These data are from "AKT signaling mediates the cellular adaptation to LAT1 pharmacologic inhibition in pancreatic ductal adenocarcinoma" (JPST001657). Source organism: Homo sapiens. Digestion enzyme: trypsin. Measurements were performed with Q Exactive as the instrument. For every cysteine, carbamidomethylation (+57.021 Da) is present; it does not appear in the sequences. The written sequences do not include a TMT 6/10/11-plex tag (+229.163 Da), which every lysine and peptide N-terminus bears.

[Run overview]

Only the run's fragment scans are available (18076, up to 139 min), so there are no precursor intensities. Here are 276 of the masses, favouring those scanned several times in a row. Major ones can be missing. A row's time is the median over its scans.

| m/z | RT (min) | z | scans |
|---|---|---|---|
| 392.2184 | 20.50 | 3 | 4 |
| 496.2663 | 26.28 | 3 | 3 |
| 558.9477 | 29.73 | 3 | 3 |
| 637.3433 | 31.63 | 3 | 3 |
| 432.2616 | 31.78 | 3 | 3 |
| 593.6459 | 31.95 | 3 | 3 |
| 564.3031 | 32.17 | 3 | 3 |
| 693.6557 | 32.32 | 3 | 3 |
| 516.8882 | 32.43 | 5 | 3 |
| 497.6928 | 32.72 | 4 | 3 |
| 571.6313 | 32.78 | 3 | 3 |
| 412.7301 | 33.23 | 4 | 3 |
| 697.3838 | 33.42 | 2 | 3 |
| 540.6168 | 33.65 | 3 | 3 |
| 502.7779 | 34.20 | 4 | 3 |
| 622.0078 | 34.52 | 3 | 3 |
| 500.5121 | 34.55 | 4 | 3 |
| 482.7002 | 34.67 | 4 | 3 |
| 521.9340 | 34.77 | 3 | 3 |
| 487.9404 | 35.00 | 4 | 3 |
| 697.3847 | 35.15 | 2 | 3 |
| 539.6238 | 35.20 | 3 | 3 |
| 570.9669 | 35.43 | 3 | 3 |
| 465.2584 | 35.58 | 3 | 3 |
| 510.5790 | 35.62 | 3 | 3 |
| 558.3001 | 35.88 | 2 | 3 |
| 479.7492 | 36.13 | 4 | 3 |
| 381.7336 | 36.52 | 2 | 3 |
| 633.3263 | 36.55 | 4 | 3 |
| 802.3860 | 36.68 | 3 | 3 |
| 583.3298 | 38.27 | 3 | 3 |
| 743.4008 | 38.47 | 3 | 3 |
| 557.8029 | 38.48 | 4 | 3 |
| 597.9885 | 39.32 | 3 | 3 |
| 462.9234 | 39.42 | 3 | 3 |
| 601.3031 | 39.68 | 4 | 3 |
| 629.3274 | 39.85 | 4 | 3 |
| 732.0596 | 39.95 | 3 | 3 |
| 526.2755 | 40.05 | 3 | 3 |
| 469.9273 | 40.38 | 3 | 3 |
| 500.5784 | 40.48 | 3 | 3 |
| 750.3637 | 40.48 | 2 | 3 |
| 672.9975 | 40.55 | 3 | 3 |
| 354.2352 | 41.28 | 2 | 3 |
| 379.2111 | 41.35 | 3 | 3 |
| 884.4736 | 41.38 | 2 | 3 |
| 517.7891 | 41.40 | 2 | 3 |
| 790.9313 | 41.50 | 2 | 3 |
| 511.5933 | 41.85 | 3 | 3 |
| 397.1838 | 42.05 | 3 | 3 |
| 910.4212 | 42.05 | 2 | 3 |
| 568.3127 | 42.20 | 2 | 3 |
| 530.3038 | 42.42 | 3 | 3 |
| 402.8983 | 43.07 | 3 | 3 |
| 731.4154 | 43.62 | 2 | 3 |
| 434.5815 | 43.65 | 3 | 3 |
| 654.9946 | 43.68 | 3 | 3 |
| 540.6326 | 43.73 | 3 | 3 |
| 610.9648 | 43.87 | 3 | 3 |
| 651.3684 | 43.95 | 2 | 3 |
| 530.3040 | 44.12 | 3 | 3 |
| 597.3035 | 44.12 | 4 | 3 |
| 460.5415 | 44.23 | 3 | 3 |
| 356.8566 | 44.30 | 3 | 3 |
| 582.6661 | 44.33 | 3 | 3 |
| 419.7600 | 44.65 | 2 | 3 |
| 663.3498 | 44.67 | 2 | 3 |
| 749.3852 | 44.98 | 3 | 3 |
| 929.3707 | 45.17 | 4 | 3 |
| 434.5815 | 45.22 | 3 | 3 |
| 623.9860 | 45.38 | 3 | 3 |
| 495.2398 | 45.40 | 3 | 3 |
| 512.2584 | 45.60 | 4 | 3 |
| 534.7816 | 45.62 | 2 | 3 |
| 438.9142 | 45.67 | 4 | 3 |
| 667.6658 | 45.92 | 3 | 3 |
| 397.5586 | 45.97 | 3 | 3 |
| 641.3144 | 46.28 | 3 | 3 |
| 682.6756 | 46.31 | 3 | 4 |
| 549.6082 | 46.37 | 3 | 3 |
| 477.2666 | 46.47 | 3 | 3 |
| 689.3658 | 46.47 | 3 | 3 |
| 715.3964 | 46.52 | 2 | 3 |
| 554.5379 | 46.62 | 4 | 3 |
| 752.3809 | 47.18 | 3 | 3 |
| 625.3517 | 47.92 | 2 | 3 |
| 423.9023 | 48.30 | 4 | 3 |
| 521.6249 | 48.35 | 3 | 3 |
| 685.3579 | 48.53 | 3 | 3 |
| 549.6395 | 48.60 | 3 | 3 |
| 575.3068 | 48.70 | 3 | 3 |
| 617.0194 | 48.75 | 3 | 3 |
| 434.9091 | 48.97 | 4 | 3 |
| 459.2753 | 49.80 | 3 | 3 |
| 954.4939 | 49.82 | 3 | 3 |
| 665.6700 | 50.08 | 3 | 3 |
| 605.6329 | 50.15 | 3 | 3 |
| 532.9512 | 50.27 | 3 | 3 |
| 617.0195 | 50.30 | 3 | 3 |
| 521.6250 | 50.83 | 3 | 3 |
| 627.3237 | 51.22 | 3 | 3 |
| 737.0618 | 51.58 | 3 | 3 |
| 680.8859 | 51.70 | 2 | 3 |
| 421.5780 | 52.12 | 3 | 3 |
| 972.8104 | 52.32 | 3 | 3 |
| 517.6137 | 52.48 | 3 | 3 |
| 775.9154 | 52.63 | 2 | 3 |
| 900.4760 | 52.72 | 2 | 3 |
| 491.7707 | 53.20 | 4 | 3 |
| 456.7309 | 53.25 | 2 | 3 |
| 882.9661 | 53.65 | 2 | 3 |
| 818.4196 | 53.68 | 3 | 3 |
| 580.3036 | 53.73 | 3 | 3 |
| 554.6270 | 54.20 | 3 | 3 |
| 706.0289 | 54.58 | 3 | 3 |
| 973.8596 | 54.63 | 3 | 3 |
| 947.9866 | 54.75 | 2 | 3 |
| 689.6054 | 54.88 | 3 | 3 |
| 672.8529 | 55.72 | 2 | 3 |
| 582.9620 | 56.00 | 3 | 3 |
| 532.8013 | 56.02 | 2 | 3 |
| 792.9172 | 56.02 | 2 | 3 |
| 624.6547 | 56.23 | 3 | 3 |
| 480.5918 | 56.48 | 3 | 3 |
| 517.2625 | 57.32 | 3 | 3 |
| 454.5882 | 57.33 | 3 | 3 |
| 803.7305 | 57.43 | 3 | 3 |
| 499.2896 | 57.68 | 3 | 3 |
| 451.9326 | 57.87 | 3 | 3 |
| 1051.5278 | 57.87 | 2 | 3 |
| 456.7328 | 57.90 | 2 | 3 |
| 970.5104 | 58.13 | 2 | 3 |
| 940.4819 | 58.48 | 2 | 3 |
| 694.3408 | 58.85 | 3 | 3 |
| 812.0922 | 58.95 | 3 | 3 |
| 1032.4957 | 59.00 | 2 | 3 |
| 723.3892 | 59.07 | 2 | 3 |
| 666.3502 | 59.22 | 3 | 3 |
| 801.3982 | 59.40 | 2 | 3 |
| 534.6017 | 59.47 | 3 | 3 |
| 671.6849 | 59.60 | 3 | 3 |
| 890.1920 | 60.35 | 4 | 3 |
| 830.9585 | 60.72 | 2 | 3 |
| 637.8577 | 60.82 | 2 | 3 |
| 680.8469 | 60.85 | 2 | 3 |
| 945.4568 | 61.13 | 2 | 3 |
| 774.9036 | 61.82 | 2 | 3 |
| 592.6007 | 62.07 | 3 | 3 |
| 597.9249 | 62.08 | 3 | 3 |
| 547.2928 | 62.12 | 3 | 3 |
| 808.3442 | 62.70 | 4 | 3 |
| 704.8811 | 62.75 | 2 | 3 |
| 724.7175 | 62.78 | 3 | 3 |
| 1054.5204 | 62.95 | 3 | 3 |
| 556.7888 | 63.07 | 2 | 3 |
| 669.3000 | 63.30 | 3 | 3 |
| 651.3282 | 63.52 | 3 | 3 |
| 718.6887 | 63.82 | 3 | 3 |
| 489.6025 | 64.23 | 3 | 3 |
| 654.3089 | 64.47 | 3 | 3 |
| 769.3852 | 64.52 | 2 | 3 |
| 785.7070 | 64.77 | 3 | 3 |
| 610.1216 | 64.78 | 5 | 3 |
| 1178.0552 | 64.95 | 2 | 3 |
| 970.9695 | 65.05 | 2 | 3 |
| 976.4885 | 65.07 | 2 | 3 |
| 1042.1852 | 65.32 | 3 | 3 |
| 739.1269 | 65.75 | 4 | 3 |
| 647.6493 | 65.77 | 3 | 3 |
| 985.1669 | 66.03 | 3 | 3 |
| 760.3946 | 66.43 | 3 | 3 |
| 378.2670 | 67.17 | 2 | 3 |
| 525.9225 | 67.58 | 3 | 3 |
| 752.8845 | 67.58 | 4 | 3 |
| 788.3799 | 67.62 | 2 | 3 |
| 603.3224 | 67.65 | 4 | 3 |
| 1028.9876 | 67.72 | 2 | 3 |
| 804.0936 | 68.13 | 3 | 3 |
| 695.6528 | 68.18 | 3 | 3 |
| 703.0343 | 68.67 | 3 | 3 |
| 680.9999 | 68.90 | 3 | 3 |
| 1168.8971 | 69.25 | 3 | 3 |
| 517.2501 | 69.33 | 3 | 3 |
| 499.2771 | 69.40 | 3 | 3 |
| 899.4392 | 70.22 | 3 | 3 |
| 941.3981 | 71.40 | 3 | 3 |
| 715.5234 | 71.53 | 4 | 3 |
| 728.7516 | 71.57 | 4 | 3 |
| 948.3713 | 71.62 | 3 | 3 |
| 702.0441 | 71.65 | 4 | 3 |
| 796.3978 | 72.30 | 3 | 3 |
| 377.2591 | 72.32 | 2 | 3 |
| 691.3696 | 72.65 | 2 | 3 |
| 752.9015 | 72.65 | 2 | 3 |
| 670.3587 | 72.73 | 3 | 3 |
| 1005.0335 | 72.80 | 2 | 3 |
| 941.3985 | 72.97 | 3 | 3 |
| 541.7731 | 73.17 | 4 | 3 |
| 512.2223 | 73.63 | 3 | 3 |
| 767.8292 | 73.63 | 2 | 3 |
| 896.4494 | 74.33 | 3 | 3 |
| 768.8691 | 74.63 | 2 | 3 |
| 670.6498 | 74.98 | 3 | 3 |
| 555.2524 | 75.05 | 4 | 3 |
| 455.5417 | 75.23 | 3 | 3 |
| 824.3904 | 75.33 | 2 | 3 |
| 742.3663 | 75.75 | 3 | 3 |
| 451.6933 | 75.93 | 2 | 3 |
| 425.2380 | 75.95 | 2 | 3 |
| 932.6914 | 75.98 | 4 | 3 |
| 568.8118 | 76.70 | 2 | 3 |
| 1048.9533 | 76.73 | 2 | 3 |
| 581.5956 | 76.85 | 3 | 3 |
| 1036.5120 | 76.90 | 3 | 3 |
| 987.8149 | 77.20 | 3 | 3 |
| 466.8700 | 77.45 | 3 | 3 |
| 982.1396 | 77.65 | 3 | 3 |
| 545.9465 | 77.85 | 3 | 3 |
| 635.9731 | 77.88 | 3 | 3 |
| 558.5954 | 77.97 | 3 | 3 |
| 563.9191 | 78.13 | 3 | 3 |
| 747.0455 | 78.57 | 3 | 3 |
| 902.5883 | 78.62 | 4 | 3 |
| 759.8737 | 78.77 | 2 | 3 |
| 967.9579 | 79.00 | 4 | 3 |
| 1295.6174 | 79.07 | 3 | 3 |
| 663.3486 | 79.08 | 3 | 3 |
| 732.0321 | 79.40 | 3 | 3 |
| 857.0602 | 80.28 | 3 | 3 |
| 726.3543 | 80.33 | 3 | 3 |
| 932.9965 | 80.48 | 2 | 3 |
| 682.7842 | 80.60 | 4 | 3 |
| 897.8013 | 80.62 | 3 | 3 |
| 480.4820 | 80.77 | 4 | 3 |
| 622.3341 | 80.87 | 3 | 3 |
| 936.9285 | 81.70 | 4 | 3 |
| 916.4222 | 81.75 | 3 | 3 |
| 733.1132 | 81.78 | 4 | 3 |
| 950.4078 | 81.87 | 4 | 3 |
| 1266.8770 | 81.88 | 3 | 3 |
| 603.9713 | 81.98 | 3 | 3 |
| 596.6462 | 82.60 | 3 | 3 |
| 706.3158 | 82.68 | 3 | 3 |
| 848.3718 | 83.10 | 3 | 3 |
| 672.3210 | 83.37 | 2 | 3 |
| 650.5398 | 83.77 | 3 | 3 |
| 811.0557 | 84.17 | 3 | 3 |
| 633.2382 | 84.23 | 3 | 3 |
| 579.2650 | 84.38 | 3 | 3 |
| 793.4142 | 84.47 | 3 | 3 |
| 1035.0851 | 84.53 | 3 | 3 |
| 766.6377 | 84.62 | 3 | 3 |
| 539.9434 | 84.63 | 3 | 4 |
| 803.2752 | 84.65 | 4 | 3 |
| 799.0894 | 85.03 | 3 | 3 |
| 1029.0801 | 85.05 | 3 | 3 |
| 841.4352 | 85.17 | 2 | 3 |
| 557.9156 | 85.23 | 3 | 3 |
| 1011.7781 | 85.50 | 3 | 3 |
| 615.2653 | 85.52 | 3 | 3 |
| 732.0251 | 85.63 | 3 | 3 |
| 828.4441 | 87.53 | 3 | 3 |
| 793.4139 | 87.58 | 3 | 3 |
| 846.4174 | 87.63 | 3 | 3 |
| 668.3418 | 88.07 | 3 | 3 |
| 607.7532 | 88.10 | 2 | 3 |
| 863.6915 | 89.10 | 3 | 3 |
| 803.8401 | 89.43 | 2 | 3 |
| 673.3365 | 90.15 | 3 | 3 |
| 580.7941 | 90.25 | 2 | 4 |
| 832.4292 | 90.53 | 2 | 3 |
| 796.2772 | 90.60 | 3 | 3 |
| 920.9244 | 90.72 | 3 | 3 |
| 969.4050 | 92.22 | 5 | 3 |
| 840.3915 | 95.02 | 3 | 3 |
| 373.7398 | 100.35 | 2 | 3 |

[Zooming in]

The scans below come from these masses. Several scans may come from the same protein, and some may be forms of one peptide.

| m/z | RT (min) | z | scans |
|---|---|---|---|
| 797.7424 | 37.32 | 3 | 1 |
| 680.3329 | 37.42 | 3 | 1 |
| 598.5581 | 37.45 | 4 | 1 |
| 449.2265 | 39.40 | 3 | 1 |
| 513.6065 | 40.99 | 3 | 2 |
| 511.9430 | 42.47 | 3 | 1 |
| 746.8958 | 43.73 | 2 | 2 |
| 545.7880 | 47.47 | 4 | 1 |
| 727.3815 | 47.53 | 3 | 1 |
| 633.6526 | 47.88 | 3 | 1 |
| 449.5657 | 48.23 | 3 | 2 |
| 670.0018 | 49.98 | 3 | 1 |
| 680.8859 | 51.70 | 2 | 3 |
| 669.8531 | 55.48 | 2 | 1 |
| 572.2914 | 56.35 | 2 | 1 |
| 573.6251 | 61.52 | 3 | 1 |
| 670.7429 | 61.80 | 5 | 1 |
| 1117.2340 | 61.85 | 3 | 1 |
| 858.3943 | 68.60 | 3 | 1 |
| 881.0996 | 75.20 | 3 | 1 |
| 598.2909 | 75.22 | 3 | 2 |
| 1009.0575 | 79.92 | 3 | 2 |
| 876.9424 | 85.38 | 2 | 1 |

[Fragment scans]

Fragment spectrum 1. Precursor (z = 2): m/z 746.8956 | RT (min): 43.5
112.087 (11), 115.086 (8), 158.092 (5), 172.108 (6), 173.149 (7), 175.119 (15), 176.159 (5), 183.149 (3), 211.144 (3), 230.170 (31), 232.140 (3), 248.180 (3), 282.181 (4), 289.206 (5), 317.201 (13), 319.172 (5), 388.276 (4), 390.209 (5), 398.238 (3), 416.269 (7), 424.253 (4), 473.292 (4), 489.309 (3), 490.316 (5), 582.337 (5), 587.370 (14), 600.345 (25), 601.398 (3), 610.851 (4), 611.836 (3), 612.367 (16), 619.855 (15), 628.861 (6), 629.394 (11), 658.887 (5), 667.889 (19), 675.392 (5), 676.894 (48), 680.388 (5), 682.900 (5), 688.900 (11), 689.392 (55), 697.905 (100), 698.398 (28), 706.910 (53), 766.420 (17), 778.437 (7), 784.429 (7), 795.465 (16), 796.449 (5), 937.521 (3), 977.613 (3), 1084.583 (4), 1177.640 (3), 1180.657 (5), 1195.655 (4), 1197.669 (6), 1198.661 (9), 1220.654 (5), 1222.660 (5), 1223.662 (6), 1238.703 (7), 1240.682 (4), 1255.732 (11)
Peaks accounted for: 175.119 -> y1, 232.140 -> y2, 319.172 -> y3, 390.209 -> y4, 600.345 -> y6, 317.201 -> b1, 416.269 -> b2, 473.292 -> b3, 629.394 -> b4, 158.092 -> y1-NH3, 582.337 -> y6-H2O, 766.420 -> y8-H3PO4, 612.367 -> b4-NH3, 795.465 -> b6-H3PO4, 398.238 -> b6-H3PO4++, 610.851 -> b11-H3PO4++, 289.206 -> a1, 388.276 -> a2, 601.398 -> a4, 697.905 -> p-H3PO4++, 282.181 -> internal PLA, 112.087 -> immonium R-NH3, 230.170 -> tag ion
Hits:
#1 SVGRPS[Phospho]PLASGR (99%)

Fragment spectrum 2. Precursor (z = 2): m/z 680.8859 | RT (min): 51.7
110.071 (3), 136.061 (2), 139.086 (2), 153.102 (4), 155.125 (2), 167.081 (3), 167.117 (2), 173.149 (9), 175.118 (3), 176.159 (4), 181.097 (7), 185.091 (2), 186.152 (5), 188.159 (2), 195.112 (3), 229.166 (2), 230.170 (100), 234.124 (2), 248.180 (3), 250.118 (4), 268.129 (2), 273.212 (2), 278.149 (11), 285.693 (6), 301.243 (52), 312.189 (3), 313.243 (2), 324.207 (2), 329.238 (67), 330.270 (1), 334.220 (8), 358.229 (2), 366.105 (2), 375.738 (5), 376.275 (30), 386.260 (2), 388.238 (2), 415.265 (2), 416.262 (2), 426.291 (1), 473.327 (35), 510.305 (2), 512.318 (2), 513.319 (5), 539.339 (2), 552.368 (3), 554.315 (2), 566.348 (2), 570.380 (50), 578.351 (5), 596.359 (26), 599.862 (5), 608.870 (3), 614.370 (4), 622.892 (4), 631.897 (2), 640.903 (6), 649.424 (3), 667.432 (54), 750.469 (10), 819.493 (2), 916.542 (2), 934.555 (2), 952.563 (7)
Peaks accounted for: 376.275 -> y1, 473.327 -> y2, 570.380 -> y3, 667.432 -> y4, 334.220 -> y4++, 329.238 -> b1, 426.291 -> b2, 513.319 -> b3, 552.368 -> y3-H2O, 649.424 -> y4-H2O, 750.469 -> y5-H3PO4, 375.738 -> y5-H3PO4++, 934.555 -> y7-H3PO4, 596.359 -> b4-H3PO4, 301.243 -> a1, 631.897 -> p-H3PO4++, 167.081 -> internal PS-H2O, 167.117 -> internal PP-CO, 185.091 -> internal PS, 195.112 -> internal PP, 366.105 -> internal PST[Phospho], 230.170 -> tag ion
Hits:
#1 VPST[Phospho]PPPK (99%)

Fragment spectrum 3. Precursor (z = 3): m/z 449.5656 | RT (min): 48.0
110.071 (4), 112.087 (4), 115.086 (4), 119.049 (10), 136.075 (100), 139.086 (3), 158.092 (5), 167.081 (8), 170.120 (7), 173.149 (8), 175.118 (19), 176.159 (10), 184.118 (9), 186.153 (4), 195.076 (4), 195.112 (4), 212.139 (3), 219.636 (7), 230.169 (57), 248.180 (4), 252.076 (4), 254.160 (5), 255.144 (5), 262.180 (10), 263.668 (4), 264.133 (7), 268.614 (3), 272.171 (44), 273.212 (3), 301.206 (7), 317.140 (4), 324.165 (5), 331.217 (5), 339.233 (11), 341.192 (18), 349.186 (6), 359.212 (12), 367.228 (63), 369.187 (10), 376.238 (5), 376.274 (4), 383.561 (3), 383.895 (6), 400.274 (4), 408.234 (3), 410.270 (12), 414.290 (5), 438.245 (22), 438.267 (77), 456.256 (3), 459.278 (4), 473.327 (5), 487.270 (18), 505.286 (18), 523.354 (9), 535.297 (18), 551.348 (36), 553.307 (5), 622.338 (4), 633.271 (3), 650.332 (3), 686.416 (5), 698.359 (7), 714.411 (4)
Peaks accounted for: 175.118 -> y1, 272.171 -> y2, 268.614 -> y4++, 633.271 -> y5, 317.140 -> y5++, 367.228 -> b1, 184.118 -> b1++, 438.267 -> b2, 219.636 -> b2++, 551.348 -> b3, 714.411 -> b4, 158.092 -> y1-NH3, 254.160 -> y2-H2O, 255.144 -> y2-NH3, 341.192 -> y3-H3PO4, 438.245 -> y4-H3PO4, 535.297 -> y5-H3PO4, 698.359 -> y6-H3PO4, 339.233 -> a1, 410.270 -> a2, 523.354 -> a3, 686.416 -> a4, 195.112 -> internal PP, 110.071 -> immonium H, 112.087 -> immonium R-NH3, 136.075 -> immonium Y, 230.169 -> tag ion
Hits:
#1 HALYPPS[Phospho]PR (99%)

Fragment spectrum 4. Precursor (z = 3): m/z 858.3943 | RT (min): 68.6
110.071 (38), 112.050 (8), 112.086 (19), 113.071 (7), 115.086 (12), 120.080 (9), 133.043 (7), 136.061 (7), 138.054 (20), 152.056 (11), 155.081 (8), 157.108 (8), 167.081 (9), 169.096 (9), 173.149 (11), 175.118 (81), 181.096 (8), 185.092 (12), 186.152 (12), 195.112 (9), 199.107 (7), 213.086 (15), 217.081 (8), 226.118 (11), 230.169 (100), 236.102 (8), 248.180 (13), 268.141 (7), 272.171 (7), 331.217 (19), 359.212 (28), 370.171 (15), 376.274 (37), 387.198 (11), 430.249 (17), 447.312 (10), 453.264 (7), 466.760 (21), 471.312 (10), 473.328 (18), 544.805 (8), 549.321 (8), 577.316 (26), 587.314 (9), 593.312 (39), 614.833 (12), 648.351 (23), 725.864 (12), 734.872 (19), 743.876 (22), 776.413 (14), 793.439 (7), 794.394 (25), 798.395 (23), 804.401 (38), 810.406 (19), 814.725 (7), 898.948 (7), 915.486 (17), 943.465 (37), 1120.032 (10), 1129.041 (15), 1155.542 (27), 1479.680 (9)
Peaks accounted for: 175.118 -> y1, 387.198 -> y3, 587.314 -> y5, 359.212 -> b1, 430.249 -> b2, 577.316 -> b3, 648.351 -> b4, 776.413 -> b5, 466.760 -> b6++, 157.108 -> y1-H2O, 370.171 -> y3-NH3, 943.465 -> y8-CH4SO, 1155.542 -> y10-CH4SO, 915.486 -> b6-NH3, 593.312 -> b9-H3PO4++, 734.872 -> b12-H3PO4++, 331.217 -> a1, 549.321 -> a3, 112.086 -> immonium R-NH3, 120.080 -> immonium F, 133.043 -> immonium C(cam), 230.169 -> tag ion
Hits:
#1 EAFAQRPSS[Phospho]APDLM[Oxidation]CLSPDR (70%)
#2 EAFAQRPS[Phospho]SAPDLM[Oxidation]CLSPDR (25%)
Too few site-determining ions to place the modification firmly.

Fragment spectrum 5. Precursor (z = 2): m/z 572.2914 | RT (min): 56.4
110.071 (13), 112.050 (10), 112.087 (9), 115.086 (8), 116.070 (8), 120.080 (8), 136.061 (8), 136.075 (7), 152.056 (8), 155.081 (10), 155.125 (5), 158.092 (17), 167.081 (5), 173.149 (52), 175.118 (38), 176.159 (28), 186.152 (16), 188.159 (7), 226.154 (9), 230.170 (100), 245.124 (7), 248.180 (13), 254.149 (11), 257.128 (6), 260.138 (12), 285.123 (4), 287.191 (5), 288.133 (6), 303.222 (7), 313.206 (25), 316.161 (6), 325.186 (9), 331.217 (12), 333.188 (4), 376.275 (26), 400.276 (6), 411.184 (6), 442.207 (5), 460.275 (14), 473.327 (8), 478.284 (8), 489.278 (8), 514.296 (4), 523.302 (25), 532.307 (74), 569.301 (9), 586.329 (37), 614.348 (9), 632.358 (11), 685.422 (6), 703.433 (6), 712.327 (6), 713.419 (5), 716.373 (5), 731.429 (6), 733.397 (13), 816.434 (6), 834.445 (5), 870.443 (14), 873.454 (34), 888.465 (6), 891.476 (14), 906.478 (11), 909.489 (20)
Peaks accounted for: 175.118 -> y1, 333.188 -> y3, 489.278 -> y5, 586.329 -> y6, 733.397 -> y7, 411.184 -> b1, 712.327 -> b4, 158.092 -> y1-NH3, 245.124 -> y2-NH3, 316.161 -> y3-NH3, 569.301 -> y6-NH3, 716.373 -> y7-NH3, 460.275 -> b2-H3PO4, 614.348 -> b4-H3PO4, 713.419 -> b5-H3PO4, 523.302 -> p-H3PO4++, 254.149 -> internal PGV, 325.186 -> internal PGVA, 112.087 -> immonium R-NH3, 120.080 -> immonium F, 230.170 -> tag ion
Hits:
#1 T[Phospho]FPGVASR (99%)

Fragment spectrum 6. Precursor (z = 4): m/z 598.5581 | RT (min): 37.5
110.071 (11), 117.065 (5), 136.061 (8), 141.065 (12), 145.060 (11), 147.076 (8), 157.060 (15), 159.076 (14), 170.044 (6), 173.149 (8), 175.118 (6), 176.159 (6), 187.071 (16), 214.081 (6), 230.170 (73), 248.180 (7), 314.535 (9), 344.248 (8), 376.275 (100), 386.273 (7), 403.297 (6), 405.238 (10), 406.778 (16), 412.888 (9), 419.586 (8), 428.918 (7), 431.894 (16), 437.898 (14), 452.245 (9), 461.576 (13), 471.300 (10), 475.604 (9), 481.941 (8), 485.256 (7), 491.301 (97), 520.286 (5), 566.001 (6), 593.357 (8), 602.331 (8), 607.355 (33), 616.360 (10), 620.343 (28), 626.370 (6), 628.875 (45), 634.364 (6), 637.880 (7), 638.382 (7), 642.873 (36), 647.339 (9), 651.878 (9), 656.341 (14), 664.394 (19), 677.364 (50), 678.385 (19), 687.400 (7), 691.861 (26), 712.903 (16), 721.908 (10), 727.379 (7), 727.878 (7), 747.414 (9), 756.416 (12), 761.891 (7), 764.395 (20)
Peaks accounted for: 376.275 -> y1, 491.301 -> y2, 620.343 -> y3, 677.364 -> y4, 764.395 -> y5, 386.273 -> b1, 520.286 -> b4++, 656.341 -> b8++, 437.898 -> b8+++, 691.861 -> b9++, 461.576 -> b9+++, 727.379 -> b10++, 485.256 -> b10+++, 602.331 -> y3-H2O, 406.778 -> b3-H3PO4++, 471.300 -> b4-H3PO4++, 607.355 -> b8-H3PO4++, 647.339 -> b8-H2O++, 642.873 -> b9-H3PO4++, 678.385 -> b10-H3PO4++, 721.908 -> b11-H3PO4++, 761.891 -> b11-H2O++, 117.065 -> internal GS-CO, 141.065 -> internal AS-H2O, 145.060 -> internal GS, 159.076 -> internal AS, 187.071 -> internal GE, 230.170 -> tag ion, 727.878 -> b10++ 13C
Hits:
#1 RKS[Phospho]EAGSGAASSSGEDK (99%)

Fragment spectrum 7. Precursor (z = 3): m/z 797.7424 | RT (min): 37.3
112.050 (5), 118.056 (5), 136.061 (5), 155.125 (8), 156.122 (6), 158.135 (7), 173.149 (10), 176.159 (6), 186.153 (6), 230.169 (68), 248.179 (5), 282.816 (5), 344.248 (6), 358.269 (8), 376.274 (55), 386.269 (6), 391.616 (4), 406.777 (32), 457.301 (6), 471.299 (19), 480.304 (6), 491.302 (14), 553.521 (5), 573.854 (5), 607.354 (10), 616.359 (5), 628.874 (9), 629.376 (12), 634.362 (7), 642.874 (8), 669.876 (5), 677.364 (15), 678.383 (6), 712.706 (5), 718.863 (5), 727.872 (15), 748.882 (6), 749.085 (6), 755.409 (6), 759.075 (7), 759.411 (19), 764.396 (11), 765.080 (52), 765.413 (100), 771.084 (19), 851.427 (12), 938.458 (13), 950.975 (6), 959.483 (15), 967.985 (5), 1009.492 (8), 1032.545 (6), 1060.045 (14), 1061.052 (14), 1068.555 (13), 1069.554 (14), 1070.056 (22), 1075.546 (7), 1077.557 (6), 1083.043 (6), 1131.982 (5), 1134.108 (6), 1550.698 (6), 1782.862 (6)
Same neutral mass as scan 6, in a different charge state and at about the same time. Shared peaks include scan 6's b1, y1, y2, y4 and y5.
Peaks accounted for: 376.274 -> y1, 491.302 -> y2, 677.364 -> y4, 764.396 -> y5, 851.427 -> y6, 938.458 -> y7, 1009.492 -> y8, 386.269 -> b1, 1550.698 -> y15-H3PO4, 406.777 -> b3-H3PO4++, 471.299 -> b4-H3PO4++, 607.354 -> b8-H3PO4++, 642.874 -> b9-H3PO4++, 718.863 -> b10-NH3++, 959.483 -> b16-H3PO4++, 765.080 -> p-H3PO4+++, 230.169 -> tag ion, 765.413 -> p-H3PO4+++ 13C
Hits:
#1 RKS[Phospho]EAGSGAASSSGEDK (95%)
#2 RKSEAGS[Phospho]GAASSSGEDK (5%)
Too few site-determining ions to place the modification firmly.

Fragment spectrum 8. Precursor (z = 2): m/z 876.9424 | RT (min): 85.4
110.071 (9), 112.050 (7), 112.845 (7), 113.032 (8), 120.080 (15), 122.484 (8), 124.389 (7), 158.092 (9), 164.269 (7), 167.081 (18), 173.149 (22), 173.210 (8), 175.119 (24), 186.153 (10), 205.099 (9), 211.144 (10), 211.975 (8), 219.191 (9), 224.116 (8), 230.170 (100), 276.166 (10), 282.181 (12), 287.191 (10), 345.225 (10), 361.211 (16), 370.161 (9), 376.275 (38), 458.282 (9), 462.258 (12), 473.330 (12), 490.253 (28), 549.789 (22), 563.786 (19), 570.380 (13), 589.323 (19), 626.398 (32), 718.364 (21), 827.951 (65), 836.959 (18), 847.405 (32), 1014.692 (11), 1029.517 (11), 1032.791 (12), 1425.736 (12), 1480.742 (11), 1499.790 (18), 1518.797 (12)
Peaks accounted for: 175.119 -> y1, 345.225 -> y3, 626.398 -> y6, 361.211 -> b1, 490.253 -> b2, 589.323 -> b3, 718.364 -> b4, 847.405 -> b5, 158.092 -> y1-NH3, 1029.517 -> b7-H3PO4, 462.258 -> a2, 827.951 -> p-H3PO4++, 282.181 -> internal PLA, 230.170 -> tag ion
Hits:
#1 MEVEELS[Phospho]PLALGR (99%)

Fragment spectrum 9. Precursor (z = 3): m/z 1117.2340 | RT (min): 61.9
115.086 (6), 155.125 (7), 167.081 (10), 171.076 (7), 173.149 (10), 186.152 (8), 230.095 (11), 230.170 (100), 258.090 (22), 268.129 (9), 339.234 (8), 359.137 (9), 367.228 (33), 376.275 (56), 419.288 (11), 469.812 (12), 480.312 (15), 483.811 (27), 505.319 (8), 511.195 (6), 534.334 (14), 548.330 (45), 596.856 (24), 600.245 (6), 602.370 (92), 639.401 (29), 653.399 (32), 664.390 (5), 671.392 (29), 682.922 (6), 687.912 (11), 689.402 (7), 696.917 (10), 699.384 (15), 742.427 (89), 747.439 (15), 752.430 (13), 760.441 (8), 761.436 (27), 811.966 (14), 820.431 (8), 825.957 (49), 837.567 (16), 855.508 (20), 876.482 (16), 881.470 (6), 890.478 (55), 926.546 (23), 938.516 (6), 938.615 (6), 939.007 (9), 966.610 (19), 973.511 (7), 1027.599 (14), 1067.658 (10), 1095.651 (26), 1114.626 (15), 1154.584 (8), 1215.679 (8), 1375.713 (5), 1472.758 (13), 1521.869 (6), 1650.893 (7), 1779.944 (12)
Peaks accounted for: 376.275 -> y1, 505.319 -> y2, 602.370 -> y3, 367.228 -> b1, 480.312 -> b2, 837.567 -> b3, 419.288 -> b3++, 966.610 -> b4, 483.811 -> b4++, 1095.651 -> b5, 548.330 -> b5++, 596.856 -> b6++, 653.399 -> b7++, 696.917 -> b8++, 1521.869 -> b9, 761.436 -> b9++, 1650.893 -> b10, 825.957 -> b10++, 1779.944 -> b11, 890.478 -> b11++, 939.007 -> b12++, 671.392 -> y4-H3PO4, 742.427 -> y5-H3PO4, 855.508 -> y6-H3PO4, 926.546 -> y7-H3PO4, 1027.599 -> y8-H3PO4, 1114.626 -> y9-H3PO4, 1215.679 -> y10-H3PO4, 1375.713 -> y11-H3PO4, 1472.758 -> y12-H3PO4, 687.912 -> b8-H2O++, 752.430 -> b9-H2O++, 881.470 -> b11-H2O++, 1154.584 -> b16-H2O++, 339.234 -> a1, 938.615 -> a4, 1067.658 -> a5, 230.095 -> internal PC-CO, 258.090 -> internal PC, 359.137 -> internal PCT, 230.170 -> tag ion
Hits:
#1 HIKEEPLSEEEPCTSTAIAS[Phospho]PEK (98%)

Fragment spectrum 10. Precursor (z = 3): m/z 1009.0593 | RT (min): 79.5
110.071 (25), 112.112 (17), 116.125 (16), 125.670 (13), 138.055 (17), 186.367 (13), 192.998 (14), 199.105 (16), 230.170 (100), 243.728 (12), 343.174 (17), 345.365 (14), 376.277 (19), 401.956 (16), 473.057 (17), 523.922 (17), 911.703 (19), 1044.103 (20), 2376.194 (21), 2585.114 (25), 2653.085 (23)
Peaks accounted for: none
Hits: none found

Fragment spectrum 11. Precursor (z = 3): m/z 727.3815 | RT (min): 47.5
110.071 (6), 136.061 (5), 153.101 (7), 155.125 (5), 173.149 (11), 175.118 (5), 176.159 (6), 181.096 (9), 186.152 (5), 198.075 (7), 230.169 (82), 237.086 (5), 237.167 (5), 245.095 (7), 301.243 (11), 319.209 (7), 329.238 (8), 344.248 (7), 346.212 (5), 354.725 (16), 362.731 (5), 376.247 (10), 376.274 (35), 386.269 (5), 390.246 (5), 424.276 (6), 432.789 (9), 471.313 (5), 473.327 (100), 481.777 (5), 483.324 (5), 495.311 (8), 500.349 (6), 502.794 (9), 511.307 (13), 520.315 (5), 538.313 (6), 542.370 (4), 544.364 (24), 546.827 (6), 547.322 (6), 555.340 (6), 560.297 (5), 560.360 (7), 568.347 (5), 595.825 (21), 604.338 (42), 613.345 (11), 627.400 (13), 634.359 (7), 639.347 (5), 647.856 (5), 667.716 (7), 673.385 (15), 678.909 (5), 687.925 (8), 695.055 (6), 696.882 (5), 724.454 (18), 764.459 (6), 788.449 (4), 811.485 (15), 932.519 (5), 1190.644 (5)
Peaks accounted for: 376.274 -> y1, 473.327 -> y2, 237.167 -> y2++, 544.364 -> y3, 788.449 -> y5, 386.269 -> b1, 542.370 -> b2, 560.297 -> b7++, 627.400 -> y4-CH4SO, 673.385 -> y4-H2O, 724.454 -> y5-CH4SO, 811.485 -> y6-CH4SO, 354.725 -> b4-H3PO4++, 390.246 -> b5-H3PO4++, 511.307 -> b7-H3PO4++, 546.827 -> b8-H3PO4++, 604.338 -> b9-H3PO4++, 647.856 -> b10-H3PO4++, 245.095 -> internal PM[Oxidation], 230.169 -> tag ion
Hits:
#1 RRPS[Phospho]ALEADSPM[Oxidation]APK (99%)

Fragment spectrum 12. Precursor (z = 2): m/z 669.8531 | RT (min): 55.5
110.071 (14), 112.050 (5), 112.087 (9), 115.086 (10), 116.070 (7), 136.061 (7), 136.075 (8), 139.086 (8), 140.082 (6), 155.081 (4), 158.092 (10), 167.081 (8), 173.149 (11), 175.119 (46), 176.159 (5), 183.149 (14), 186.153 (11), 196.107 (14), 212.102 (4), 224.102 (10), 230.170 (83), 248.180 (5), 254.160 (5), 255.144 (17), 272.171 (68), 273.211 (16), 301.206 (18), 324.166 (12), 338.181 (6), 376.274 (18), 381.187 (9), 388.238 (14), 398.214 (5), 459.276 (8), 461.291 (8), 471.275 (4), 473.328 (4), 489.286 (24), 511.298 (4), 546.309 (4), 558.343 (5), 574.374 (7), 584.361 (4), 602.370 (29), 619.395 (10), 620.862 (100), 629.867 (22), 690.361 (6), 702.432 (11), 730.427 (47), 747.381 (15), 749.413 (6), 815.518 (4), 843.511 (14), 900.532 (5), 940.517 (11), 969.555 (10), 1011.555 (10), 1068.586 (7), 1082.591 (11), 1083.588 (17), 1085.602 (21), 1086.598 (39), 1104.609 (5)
Peaks accounted for: 175.119 -> y1, 272.171 -> y2, 301.206 -> b1, 388.238 -> b2, 489.286 -> b3, 602.370 -> b4, 730.427 -> b5, 843.511 -> b6, 900.532 -> b7, 158.092 -> y1-NH3, 254.160 -> y2-H2O, 255.144 -> y2-NH3, 398.214 -> y4-H3PO4, 511.298 -> y5-H3PO4, 940.517 -> y9-H3PO4, 471.275 -> b3-H2O, 584.361 -> b4-H2O, 969.555 -> b8-H3PO4, 273.211 -> a1, 461.291 -> a3, 574.374 -> a4, 702.432 -> a5, 815.518 -> a6, 620.862 -> p-H3PO4++, 112.087 -> immonium R-NH3, 230.170 -> tag ion
Hits:
#1 ASTLQLGS[Phospho]PR (99%)

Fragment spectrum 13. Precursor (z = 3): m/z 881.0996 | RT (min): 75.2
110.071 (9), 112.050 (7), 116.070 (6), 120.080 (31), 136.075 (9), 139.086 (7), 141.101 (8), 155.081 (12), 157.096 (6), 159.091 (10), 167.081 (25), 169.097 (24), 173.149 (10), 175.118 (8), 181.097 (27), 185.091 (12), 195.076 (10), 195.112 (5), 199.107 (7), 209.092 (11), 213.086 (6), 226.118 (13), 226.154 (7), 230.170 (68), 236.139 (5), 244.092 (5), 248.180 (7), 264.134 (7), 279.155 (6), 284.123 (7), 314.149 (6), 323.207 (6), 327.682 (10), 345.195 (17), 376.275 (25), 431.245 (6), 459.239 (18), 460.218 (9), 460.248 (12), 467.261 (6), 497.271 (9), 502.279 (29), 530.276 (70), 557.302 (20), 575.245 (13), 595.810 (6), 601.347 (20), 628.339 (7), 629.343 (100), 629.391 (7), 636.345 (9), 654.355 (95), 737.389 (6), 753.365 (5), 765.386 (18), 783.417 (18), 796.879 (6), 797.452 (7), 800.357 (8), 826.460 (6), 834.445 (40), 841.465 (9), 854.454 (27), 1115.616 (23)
Peaks accounted for: 175.118 -> y1, 460.248 -> y4, 557.302 -> y5, 279.155 -> y5++, 654.355 -> y6, 327.682 -> y6++, 345.195 -> b1, 459.239 -> b2, 530.276 -> b3, 629.343 -> b4, 783.417 -> b6, 854.454 -> b7, 636.345 -> y6-H2O, 737.389 -> y7-H3PO4, 834.445 -> y8-H3PO4, 1115.616 -> y11-H3PO4, 431.245 -> a2, 502.279 -> a3, 601.347 -> a4, 826.460 -> a7, 141.101 -> internal AP-CO, 155.081 -> internal PG, 157.096 -> internal PS-CO, 167.081 -> internal PS-H2O, 169.097 -> internal AP, 185.091 -> internal PS, 195.112 -> internal PP, 213.086 -> internal DP, 226.118 -> internal PGA, 244.092 -> internal QD, 284.123 -> internal DPA, 460.218 -> internal PSFQ, 575.245 -> internal PSFQD, 120.080 -> immonium F, 230.170 -> tag ion
Hits:
#1 DNAVPGAPSFQDPAIPT[Phospho]PPPSTR (99%)

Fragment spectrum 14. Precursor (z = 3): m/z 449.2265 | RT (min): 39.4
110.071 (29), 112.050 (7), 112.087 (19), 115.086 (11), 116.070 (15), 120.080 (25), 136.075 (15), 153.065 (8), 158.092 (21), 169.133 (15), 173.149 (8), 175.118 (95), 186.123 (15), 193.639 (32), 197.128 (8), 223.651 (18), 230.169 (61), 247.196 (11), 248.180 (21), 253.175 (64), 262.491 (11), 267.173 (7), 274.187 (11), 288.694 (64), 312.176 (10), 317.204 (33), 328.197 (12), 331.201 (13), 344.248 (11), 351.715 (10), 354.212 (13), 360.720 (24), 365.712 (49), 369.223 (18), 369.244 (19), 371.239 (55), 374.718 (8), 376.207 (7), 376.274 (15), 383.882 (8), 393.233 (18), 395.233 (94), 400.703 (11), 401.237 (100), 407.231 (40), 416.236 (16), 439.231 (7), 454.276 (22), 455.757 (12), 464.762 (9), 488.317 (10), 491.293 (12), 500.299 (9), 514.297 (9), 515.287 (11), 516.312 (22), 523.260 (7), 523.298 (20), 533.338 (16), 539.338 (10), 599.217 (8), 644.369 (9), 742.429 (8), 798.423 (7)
Peaks accounted for: 175.118 -> y1, 274.187 -> y2, 371.239 -> y3, 186.123 -> y3++, 193.639 -> b1++, 533.338 -> b2, 267.173 -> b2++, 331.201 -> b3++, 158.092 -> y1-NH3, 354.212 -> y3-NH3, 454.276 -> y4-CH4SO, 516.312 -> b2-NH3, 644.369 -> b3-NH3, 365.712 -> b4-H3PO4++, 439.231 -> b5-H3PO4++, 112.087 -> immonium R-NH3, 120.080 -> immonium F, 230.169 -> tag ion
Hits:
#1 RFQS[Phospho]M[Oxidation]PVR (99%)

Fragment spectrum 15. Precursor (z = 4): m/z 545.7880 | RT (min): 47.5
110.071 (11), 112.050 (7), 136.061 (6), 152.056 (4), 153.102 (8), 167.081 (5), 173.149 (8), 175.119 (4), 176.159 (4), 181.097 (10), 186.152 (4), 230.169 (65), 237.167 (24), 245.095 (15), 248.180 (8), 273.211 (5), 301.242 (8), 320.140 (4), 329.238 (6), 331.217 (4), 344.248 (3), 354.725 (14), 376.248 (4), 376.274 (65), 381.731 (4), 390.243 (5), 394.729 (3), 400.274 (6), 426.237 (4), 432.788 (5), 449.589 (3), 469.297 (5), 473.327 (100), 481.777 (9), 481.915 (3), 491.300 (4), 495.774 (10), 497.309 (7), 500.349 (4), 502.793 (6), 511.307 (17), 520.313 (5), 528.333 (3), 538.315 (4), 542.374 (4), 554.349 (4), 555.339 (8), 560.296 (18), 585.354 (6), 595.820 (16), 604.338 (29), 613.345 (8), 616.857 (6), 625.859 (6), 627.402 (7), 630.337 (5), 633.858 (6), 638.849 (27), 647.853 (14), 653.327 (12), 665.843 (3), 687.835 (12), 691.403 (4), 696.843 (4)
The same neutral mass as scan 11, in a different charge state and at about the same time. The peaks in common include that scan's b2, b7++, y1, y2 and y2++.
Peaks accounted for: 376.274 -> y1, 473.327 -> y2, 237.167 -> y2++, 691.403 -> y4, 394.729 -> y5++, 542.374 -> b2, 495.774 -> b6++, 560.296 -> b7++, 595.820 -> b8++, 653.327 -> b9++, 696.843 -> b10++, 627.402 -> y4-CH4SO, 354.725 -> b4-H3PO4++, 390.243 -> b5-H3PO4++, 511.307 -> b7-H3PO4++, 604.338 -> b9-H3PO4++, 647.853 -> b10-H3PO4++, 687.835 -> b10-H2O++, 245.095 -> internal PM[Oxidation], 230.169 -> tag ion
Hits:
#1 RRPS[Phospho]ALEADSPM[Oxidation]APK (99%)

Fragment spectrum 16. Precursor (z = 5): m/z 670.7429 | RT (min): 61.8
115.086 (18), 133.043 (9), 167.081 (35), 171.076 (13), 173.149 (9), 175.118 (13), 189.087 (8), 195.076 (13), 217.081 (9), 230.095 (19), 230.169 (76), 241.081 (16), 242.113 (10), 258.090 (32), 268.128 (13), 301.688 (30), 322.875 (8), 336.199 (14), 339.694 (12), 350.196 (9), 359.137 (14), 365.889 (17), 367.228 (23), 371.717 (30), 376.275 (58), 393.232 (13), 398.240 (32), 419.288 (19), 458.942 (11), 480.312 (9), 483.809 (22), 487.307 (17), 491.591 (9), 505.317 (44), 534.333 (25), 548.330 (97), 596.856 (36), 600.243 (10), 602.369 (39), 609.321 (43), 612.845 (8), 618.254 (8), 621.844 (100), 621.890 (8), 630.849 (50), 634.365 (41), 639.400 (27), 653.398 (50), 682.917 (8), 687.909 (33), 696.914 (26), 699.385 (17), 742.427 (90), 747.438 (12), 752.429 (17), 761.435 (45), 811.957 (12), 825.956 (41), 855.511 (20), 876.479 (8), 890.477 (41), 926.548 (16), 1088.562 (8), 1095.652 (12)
Same neutral mass as scan 9, in a different charge state and at about the same time. Shared peaks include scan 9's b7++, b8++, b9++, b10++, b11++, y1, y2 and y3.
Peaks accounted for: 376.275 -> y1, 505.317 -> y2, 602.369 -> y3, 301.688 -> y3++, 367.228 -> b1, 480.312 -> b2, 419.288 -> b3++, 483.809 -> b4++, 322.875 -> b4+++, 1095.652 -> b5, 548.330 -> b5++, 365.889 -> b5+++, 596.856 -> b6++, 398.240 -> b6+++, 653.398 -> b7++, 696.914 -> b8++, 761.435 -> b9++, 825.956 -> b10++, 890.477 -> b11++, 487.307 -> y2-H2O, 336.199 -> y4-H3PO4++, 742.427 -> y5-H3PO4, 371.717 -> y5-H3PO4++, 855.511 -> y6-H3PO4, 926.548 -> y7-H3PO4, 687.909 -> b8-H2O++, 752.429 -> b9-H2O++, 171.076 -> internal TS-H2O, 189.087 -> internal TS, 217.081 -> internal SE, 230.095 -> internal PC-CO, 258.090 -> internal PC, 359.137 -> internal PCT, 618.254 -> internal PCTSTA, 133.043 -> immonium C(cam), 230.169 -> tag ion
Hits:
#1 HIKEEPLSEEEPCTSTAIAS[Phospho]PEK (99%)

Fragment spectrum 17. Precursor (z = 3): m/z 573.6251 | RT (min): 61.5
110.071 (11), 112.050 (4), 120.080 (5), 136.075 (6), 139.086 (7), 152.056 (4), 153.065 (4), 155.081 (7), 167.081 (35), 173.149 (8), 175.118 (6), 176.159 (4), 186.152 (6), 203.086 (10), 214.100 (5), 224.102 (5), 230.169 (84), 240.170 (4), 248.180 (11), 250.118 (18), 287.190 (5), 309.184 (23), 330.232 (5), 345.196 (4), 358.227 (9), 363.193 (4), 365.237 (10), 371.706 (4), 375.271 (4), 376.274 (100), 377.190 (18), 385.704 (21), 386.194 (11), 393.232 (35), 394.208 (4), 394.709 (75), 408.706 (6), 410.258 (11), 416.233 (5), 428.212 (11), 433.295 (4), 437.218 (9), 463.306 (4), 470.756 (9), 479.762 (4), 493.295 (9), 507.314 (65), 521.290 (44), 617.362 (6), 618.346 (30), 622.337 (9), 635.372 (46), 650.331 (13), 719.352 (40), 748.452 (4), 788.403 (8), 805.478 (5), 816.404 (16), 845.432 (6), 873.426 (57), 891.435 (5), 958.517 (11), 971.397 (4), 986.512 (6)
Peaks accounted for: 376.274 -> y1, 507.314 -> y2, 635.372 -> y3, 748.452 -> y4, 805.478 -> y5, 393.232 -> b1, 521.290 -> b2, 650.331 -> b3, 971.397 -> b6, 617.362 -> y3-H2O, 618.346 -> y3-NH3, 719.352 -> b4-H3PO4, 816.404 -> b5-H3PO4, 873.426 -> b6-H3PO4, 986.512 -> b7-H3PO4, 365.237 -> a1, 493.295 -> a2, 622.337 -> a3, 155.081 -> internal PG, 136.075 -> immonium Y, 230.169 -> tag ion
Hits:
#1 YQES[Phospho]PGIQMK (99%)

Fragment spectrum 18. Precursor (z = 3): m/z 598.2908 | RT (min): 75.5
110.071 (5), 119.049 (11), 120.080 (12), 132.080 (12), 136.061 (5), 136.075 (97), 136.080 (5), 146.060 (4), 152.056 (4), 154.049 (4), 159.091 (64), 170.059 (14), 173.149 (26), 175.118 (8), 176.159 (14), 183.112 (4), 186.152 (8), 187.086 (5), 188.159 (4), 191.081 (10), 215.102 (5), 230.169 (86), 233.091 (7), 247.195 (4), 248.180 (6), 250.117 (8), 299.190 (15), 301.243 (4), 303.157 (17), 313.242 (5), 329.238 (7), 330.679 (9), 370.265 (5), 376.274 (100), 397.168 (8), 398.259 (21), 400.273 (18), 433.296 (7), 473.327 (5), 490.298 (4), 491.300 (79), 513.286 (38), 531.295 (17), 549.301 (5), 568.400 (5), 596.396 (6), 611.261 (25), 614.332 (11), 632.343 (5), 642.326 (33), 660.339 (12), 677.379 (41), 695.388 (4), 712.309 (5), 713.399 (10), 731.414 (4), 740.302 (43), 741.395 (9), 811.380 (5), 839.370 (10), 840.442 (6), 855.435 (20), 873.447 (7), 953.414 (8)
Peaks accounted for: 376.274 -> y1, 491.300 -> y2, 677.379 -> y3, 840.442 -> y4, 397.168 -> b1, 611.261 -> b3, 740.302 -> b4, 839.370 -> b5, 953.414 -> b6, 330.679 -> y3-NH3++, 398.259 -> b2-H3PO4, 513.286 -> b3-H3PO4, 642.326 -> b4-H3PO4, 741.395 -> b5-H3PO4, 855.435 -> b6-H3PO4, 712.309 -> a4, 811.380 -> a5, 215.102 -> internal VD, 136.075 -> immonium Y, 159.091 -> immonium W, 230.169 -> tag ion
Hits:
#1 S[Phospho]VDEVNYWDK (99%)

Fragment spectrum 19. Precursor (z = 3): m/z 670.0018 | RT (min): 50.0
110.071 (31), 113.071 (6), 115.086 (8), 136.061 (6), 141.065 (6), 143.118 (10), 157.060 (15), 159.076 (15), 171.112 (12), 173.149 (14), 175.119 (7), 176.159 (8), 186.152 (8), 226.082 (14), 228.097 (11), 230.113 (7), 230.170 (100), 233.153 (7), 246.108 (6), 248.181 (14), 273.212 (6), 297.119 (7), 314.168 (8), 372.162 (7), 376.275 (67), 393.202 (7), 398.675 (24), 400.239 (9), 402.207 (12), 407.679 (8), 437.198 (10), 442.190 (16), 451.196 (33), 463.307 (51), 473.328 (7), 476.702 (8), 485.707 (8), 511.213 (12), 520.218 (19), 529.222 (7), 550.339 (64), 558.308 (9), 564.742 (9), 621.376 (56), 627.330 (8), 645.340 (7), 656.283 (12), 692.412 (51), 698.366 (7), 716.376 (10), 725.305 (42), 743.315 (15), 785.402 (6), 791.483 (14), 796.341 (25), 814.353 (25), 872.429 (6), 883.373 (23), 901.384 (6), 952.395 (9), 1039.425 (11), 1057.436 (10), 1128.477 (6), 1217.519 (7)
Peaks accounted for: 376.275 -> y1, 463.307 -> y2, 550.339 -> y3, 621.376 -> y4, 692.412 -> y5, 791.483 -> y6, 656.283 -> b4, 743.315 -> b5, 814.353 -> b6, 901.384 -> b7, 1217.519 -> b11, 400.239 -> b2-H3PO4, 558.308 -> b4-H3PO4, 645.340 -> b5-H3PO4, 725.305 -> b5-H2O, 716.376 -> b6-H3PO4, 796.341 -> b6-H2O, 883.373 -> b7-H2O, 1057.436 -> b9-H2O, 1128.477 -> b10-H2O, 141.065 -> internal TG-H2O, 143.118 -> internal AV-CO, 159.076 -> internal TG, 171.112 -> internal AV, 228.097 -> internal TGS-H2O, 230.113 -> internal SAA, 246.108 -> internal TGS, 230.170 -> tag ion
Hits:
#1 TS[Phospho]TGSASSSAAVAASSK (65%)
#2 TST[Phospho]GSASSSAAVAASSK (20%)
#3 T[Phospho]STGSASSSAAVAASSK (15%)
Too few site-determining ions to place the modification firmly.

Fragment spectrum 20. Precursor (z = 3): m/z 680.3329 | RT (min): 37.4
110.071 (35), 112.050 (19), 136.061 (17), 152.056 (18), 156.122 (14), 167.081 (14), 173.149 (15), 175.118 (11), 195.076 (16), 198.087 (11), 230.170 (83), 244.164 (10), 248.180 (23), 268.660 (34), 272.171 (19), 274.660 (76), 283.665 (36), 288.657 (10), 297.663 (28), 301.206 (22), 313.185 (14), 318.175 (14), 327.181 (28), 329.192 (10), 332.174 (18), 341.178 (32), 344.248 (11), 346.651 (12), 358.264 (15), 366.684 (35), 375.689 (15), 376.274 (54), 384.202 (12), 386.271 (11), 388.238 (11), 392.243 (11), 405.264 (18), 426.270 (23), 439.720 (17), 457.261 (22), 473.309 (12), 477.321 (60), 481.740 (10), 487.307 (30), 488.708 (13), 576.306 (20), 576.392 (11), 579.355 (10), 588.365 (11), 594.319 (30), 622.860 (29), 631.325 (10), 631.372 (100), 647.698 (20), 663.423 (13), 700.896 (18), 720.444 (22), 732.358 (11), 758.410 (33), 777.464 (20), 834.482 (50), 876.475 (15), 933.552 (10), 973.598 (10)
Peaks accounted for: none
Hits: none found

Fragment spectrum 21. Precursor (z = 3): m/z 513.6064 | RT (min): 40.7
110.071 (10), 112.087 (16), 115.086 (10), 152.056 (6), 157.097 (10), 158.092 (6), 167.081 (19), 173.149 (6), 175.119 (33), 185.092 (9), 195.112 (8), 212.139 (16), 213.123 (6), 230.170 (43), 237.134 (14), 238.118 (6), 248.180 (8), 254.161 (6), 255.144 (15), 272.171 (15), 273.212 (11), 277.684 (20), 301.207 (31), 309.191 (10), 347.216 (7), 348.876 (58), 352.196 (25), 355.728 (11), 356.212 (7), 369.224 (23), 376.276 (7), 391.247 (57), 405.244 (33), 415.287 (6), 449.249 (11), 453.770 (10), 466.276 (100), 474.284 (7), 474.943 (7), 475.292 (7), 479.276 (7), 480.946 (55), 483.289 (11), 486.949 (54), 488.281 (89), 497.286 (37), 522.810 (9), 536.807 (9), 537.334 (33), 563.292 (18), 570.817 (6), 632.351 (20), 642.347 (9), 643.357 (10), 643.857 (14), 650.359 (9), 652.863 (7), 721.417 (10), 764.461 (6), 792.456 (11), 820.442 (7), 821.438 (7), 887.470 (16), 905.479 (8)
Peaks accounted for: 175.119 -> y1, 272.171 -> y2, 369.224 -> y3, 466.276 -> y4, 301.207 -> b1, 277.684 -> b3++, 405.244 -> b6++, 453.770 -> b7++, 158.092 -> y1-NH3, 254.161 -> y2-H2O, 255.144 -> y2-NH3, 352.196 -> y3-NH3, 449.249 -> y4-NH3, 632.351 -> y6-H3PO4, 887.470 -> y9-H3PO4, 570.817 -> y11-H3PO4++, 537.334 -> b3-NH3, 721.417 -> b5-NH3, 792.456 -> b6-NH3, 488.281 -> b8-H3PO4++, 536.807 -> b9-H3PO4++, 273.212 -> a1, 480.946 -> p-H3PO4+++, 157.097 -> internal PS-CO, 167.081 -> internal PS-H2O, 185.092 -> internal PS, 195.112 -> internal PP, 112.087 -> immonium R-NH3, 230.170 -> tag ion
Hits:
#1 APRPSAPS[Phospho]PPPR (99%)

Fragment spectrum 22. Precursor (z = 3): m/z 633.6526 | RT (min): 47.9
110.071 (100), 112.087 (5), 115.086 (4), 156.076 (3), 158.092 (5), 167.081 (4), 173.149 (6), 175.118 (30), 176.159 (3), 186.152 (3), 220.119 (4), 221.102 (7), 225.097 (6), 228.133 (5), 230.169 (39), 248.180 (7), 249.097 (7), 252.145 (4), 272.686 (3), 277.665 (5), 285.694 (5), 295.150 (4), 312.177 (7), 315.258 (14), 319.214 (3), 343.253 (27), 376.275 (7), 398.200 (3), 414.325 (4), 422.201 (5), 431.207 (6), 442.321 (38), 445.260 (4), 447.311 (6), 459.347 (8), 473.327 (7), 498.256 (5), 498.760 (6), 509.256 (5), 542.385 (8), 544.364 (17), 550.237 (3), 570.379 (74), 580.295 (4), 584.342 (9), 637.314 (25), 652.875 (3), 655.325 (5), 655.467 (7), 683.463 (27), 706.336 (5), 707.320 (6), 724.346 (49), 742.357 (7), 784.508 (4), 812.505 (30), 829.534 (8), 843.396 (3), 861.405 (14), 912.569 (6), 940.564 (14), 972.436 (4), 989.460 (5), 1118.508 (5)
Peaks accounted for: 175.118 -> y1, 312.177 -> y2, 343.253 -> b1, 442.321 -> b2, 570.379 -> b3, 683.463 -> b4, 812.505 -> b5, 940.564 -> b6, 158.092 -> y1-NH3, 295.150 -> y2-NH3, 509.256 -> y4-H3PO4, 580.295 -> y5-H3PO4, 637.314 -> y6-H3PO4, 724.346 -> y7-H3PO4, 861.405 -> y8-H3PO4, 431.207 -> y8-H3PO4++, 989.460 -> y9-H3PO4, 1118.508 -> y10-H3PO4, 315.258 -> a1, 414.325 -> a2, 542.385 -> a3, 655.467 -> a4, 784.508 -> a5, 912.569 -> a6, 225.097 -> internal HS, 228.133 -> internal VQ, 110.071 -> immonium H, 112.087 -> immonium R-NH3, 230.169 -> tag ion
Hits:
#1 IVQIEQHSGAS[Phospho]QHR (95%)

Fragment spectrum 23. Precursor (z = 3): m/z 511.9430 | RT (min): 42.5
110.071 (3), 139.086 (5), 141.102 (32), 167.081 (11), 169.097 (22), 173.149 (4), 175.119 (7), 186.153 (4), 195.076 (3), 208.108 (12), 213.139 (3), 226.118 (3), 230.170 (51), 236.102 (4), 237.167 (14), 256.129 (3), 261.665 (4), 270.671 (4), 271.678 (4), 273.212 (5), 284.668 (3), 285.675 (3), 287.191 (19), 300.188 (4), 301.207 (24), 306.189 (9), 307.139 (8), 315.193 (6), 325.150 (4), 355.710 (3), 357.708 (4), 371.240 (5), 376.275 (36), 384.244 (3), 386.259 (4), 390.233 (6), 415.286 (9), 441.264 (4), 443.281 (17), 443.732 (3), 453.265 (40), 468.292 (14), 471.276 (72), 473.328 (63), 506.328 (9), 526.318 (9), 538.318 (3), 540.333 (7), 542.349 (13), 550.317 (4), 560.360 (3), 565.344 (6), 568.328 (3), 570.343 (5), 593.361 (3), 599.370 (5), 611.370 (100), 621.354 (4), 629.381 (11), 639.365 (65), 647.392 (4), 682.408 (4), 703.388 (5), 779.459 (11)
Peaks accounted for: 376.275 -> y1, 473.328 -> y2, 237.167 -> y2++, 287.191 -> b1, 384.244 -> b2, 471.276 -> b3, 568.328 -> b4, 639.365 -> b5, 542.349 -> y3-H3PO4, 271.678 -> y3-H3PO4++, 629.381 -> y4-H3PO4, 315.193 -> y4-H3PO4++, 453.265 -> b3-H2O, 550.317 -> b4-H2O, 621.354 -> b5-H2O, 443.281 -> a3, 540.333 -> a4, 611.370 -> a5, 141.102 -> internal PA-CO, 169.097 -> internal PA, 256.129 -> internal SPA, 230.170 -> tag ion
Hits:
#1 GPSPAPASS[Phospho]PK (85%)
#2 GPSPAPAS[Phospho]SPK (15%)
Too few site-determining ions to place the modification firmly.

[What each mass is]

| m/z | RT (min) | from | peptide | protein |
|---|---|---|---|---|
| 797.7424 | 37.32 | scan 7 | RKS[Phospho]EAGSGAASSSGEDK (site uncertain) | CDC25B |
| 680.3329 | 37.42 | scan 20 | no label | - |
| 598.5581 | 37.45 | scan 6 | RKS[Phospho]EAGSGAASSSGEDK | CDC25B |
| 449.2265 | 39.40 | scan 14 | RFQS[Phospho]M[Oxidation]PVR | CDC25B |
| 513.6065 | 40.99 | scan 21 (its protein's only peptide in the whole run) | APRPSAPS[Phospho]PPPR | LYSMD2 (rests on one peptide) |
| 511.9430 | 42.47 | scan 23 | GPSPAPASS[Phospho]PK (site uncertain) | SCAF1 |
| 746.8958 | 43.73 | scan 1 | SVGRPS[Phospho]PLASGR | USP6NL |
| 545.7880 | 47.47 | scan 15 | RRPS[Phospho]ALEADSPM[Oxidation]APK | KIF18B |
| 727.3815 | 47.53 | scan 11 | RRPS[Phospho]ALEADSPM[Oxidation]APK | KIF18B |
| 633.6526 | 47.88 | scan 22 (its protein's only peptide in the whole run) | IVQIEQHSGAS[Phospho]QHR | VPS13B (rests on one peptide) |
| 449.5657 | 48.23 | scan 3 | HALYPPS[Phospho]PR | USP6NL |
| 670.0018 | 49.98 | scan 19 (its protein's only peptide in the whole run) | TS[Phospho]TGSASSSAAVAASSK (site uncertain) | CLIP2 (rests on one peptide) |
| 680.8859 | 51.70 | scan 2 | VPST[Phospho]PPPK | SCAF1 |
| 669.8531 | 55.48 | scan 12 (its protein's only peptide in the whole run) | ASTLQLGS[Phospho]PR | FASTKD5 (rests on one peptide) |
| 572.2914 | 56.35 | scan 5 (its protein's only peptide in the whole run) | T[Phospho]FPGVASR | CDCA7 (rests on one peptide) |
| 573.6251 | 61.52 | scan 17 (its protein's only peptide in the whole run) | YQES[Phospho]PGIQMK | DDX20 (rests on one peptide) |
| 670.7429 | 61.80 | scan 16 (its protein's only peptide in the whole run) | HIKEEPLSEEEPCTSTAIAS[Phospho]PEK | NOP58 (rests on one peptide) |
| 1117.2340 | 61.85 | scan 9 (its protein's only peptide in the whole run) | HIKEEPLSEEEPCTSTAIAS[Phospho]PEK | NOP58 (rests on one peptide) |
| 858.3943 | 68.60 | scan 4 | EAFAQRPSS[Phospho]APDLM[Oxidation]CLSPDR (site uncertain) | CDC25B |
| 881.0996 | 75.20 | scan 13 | DNAVPGAPSFQDPAIPT[Phospho]PPPSTR | HOMEZ |
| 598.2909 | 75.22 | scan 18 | S[Phospho]VDEVNYWDK | BCKDHA |
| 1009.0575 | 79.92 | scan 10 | no label | - |
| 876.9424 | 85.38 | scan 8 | MEVEELS[Phospho]PLALGR | CDC25B |

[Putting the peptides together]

- Scans 1 and 3: 2 peptides of USP6 N-terminal-like protein (USP6NL, Q92738). These scans cover residues 391-402 and 579-587 of its 828 residues.
- Scans 2 and 23: 2 peptides of Splicing factor, arginine/serine-rich 19 (SCAF1, Q9H7N4). These scans cover residues 717-727 and 973-980 of its 1312 residues.
- Scans 4, 6, 7, 8 and 14: 4 peptides of M-phase inducer phosphatase 2 (CDC25B, P30305). These scans cover residues 148-155, 176-192, 222-241 and 243-255 of its 580 residues.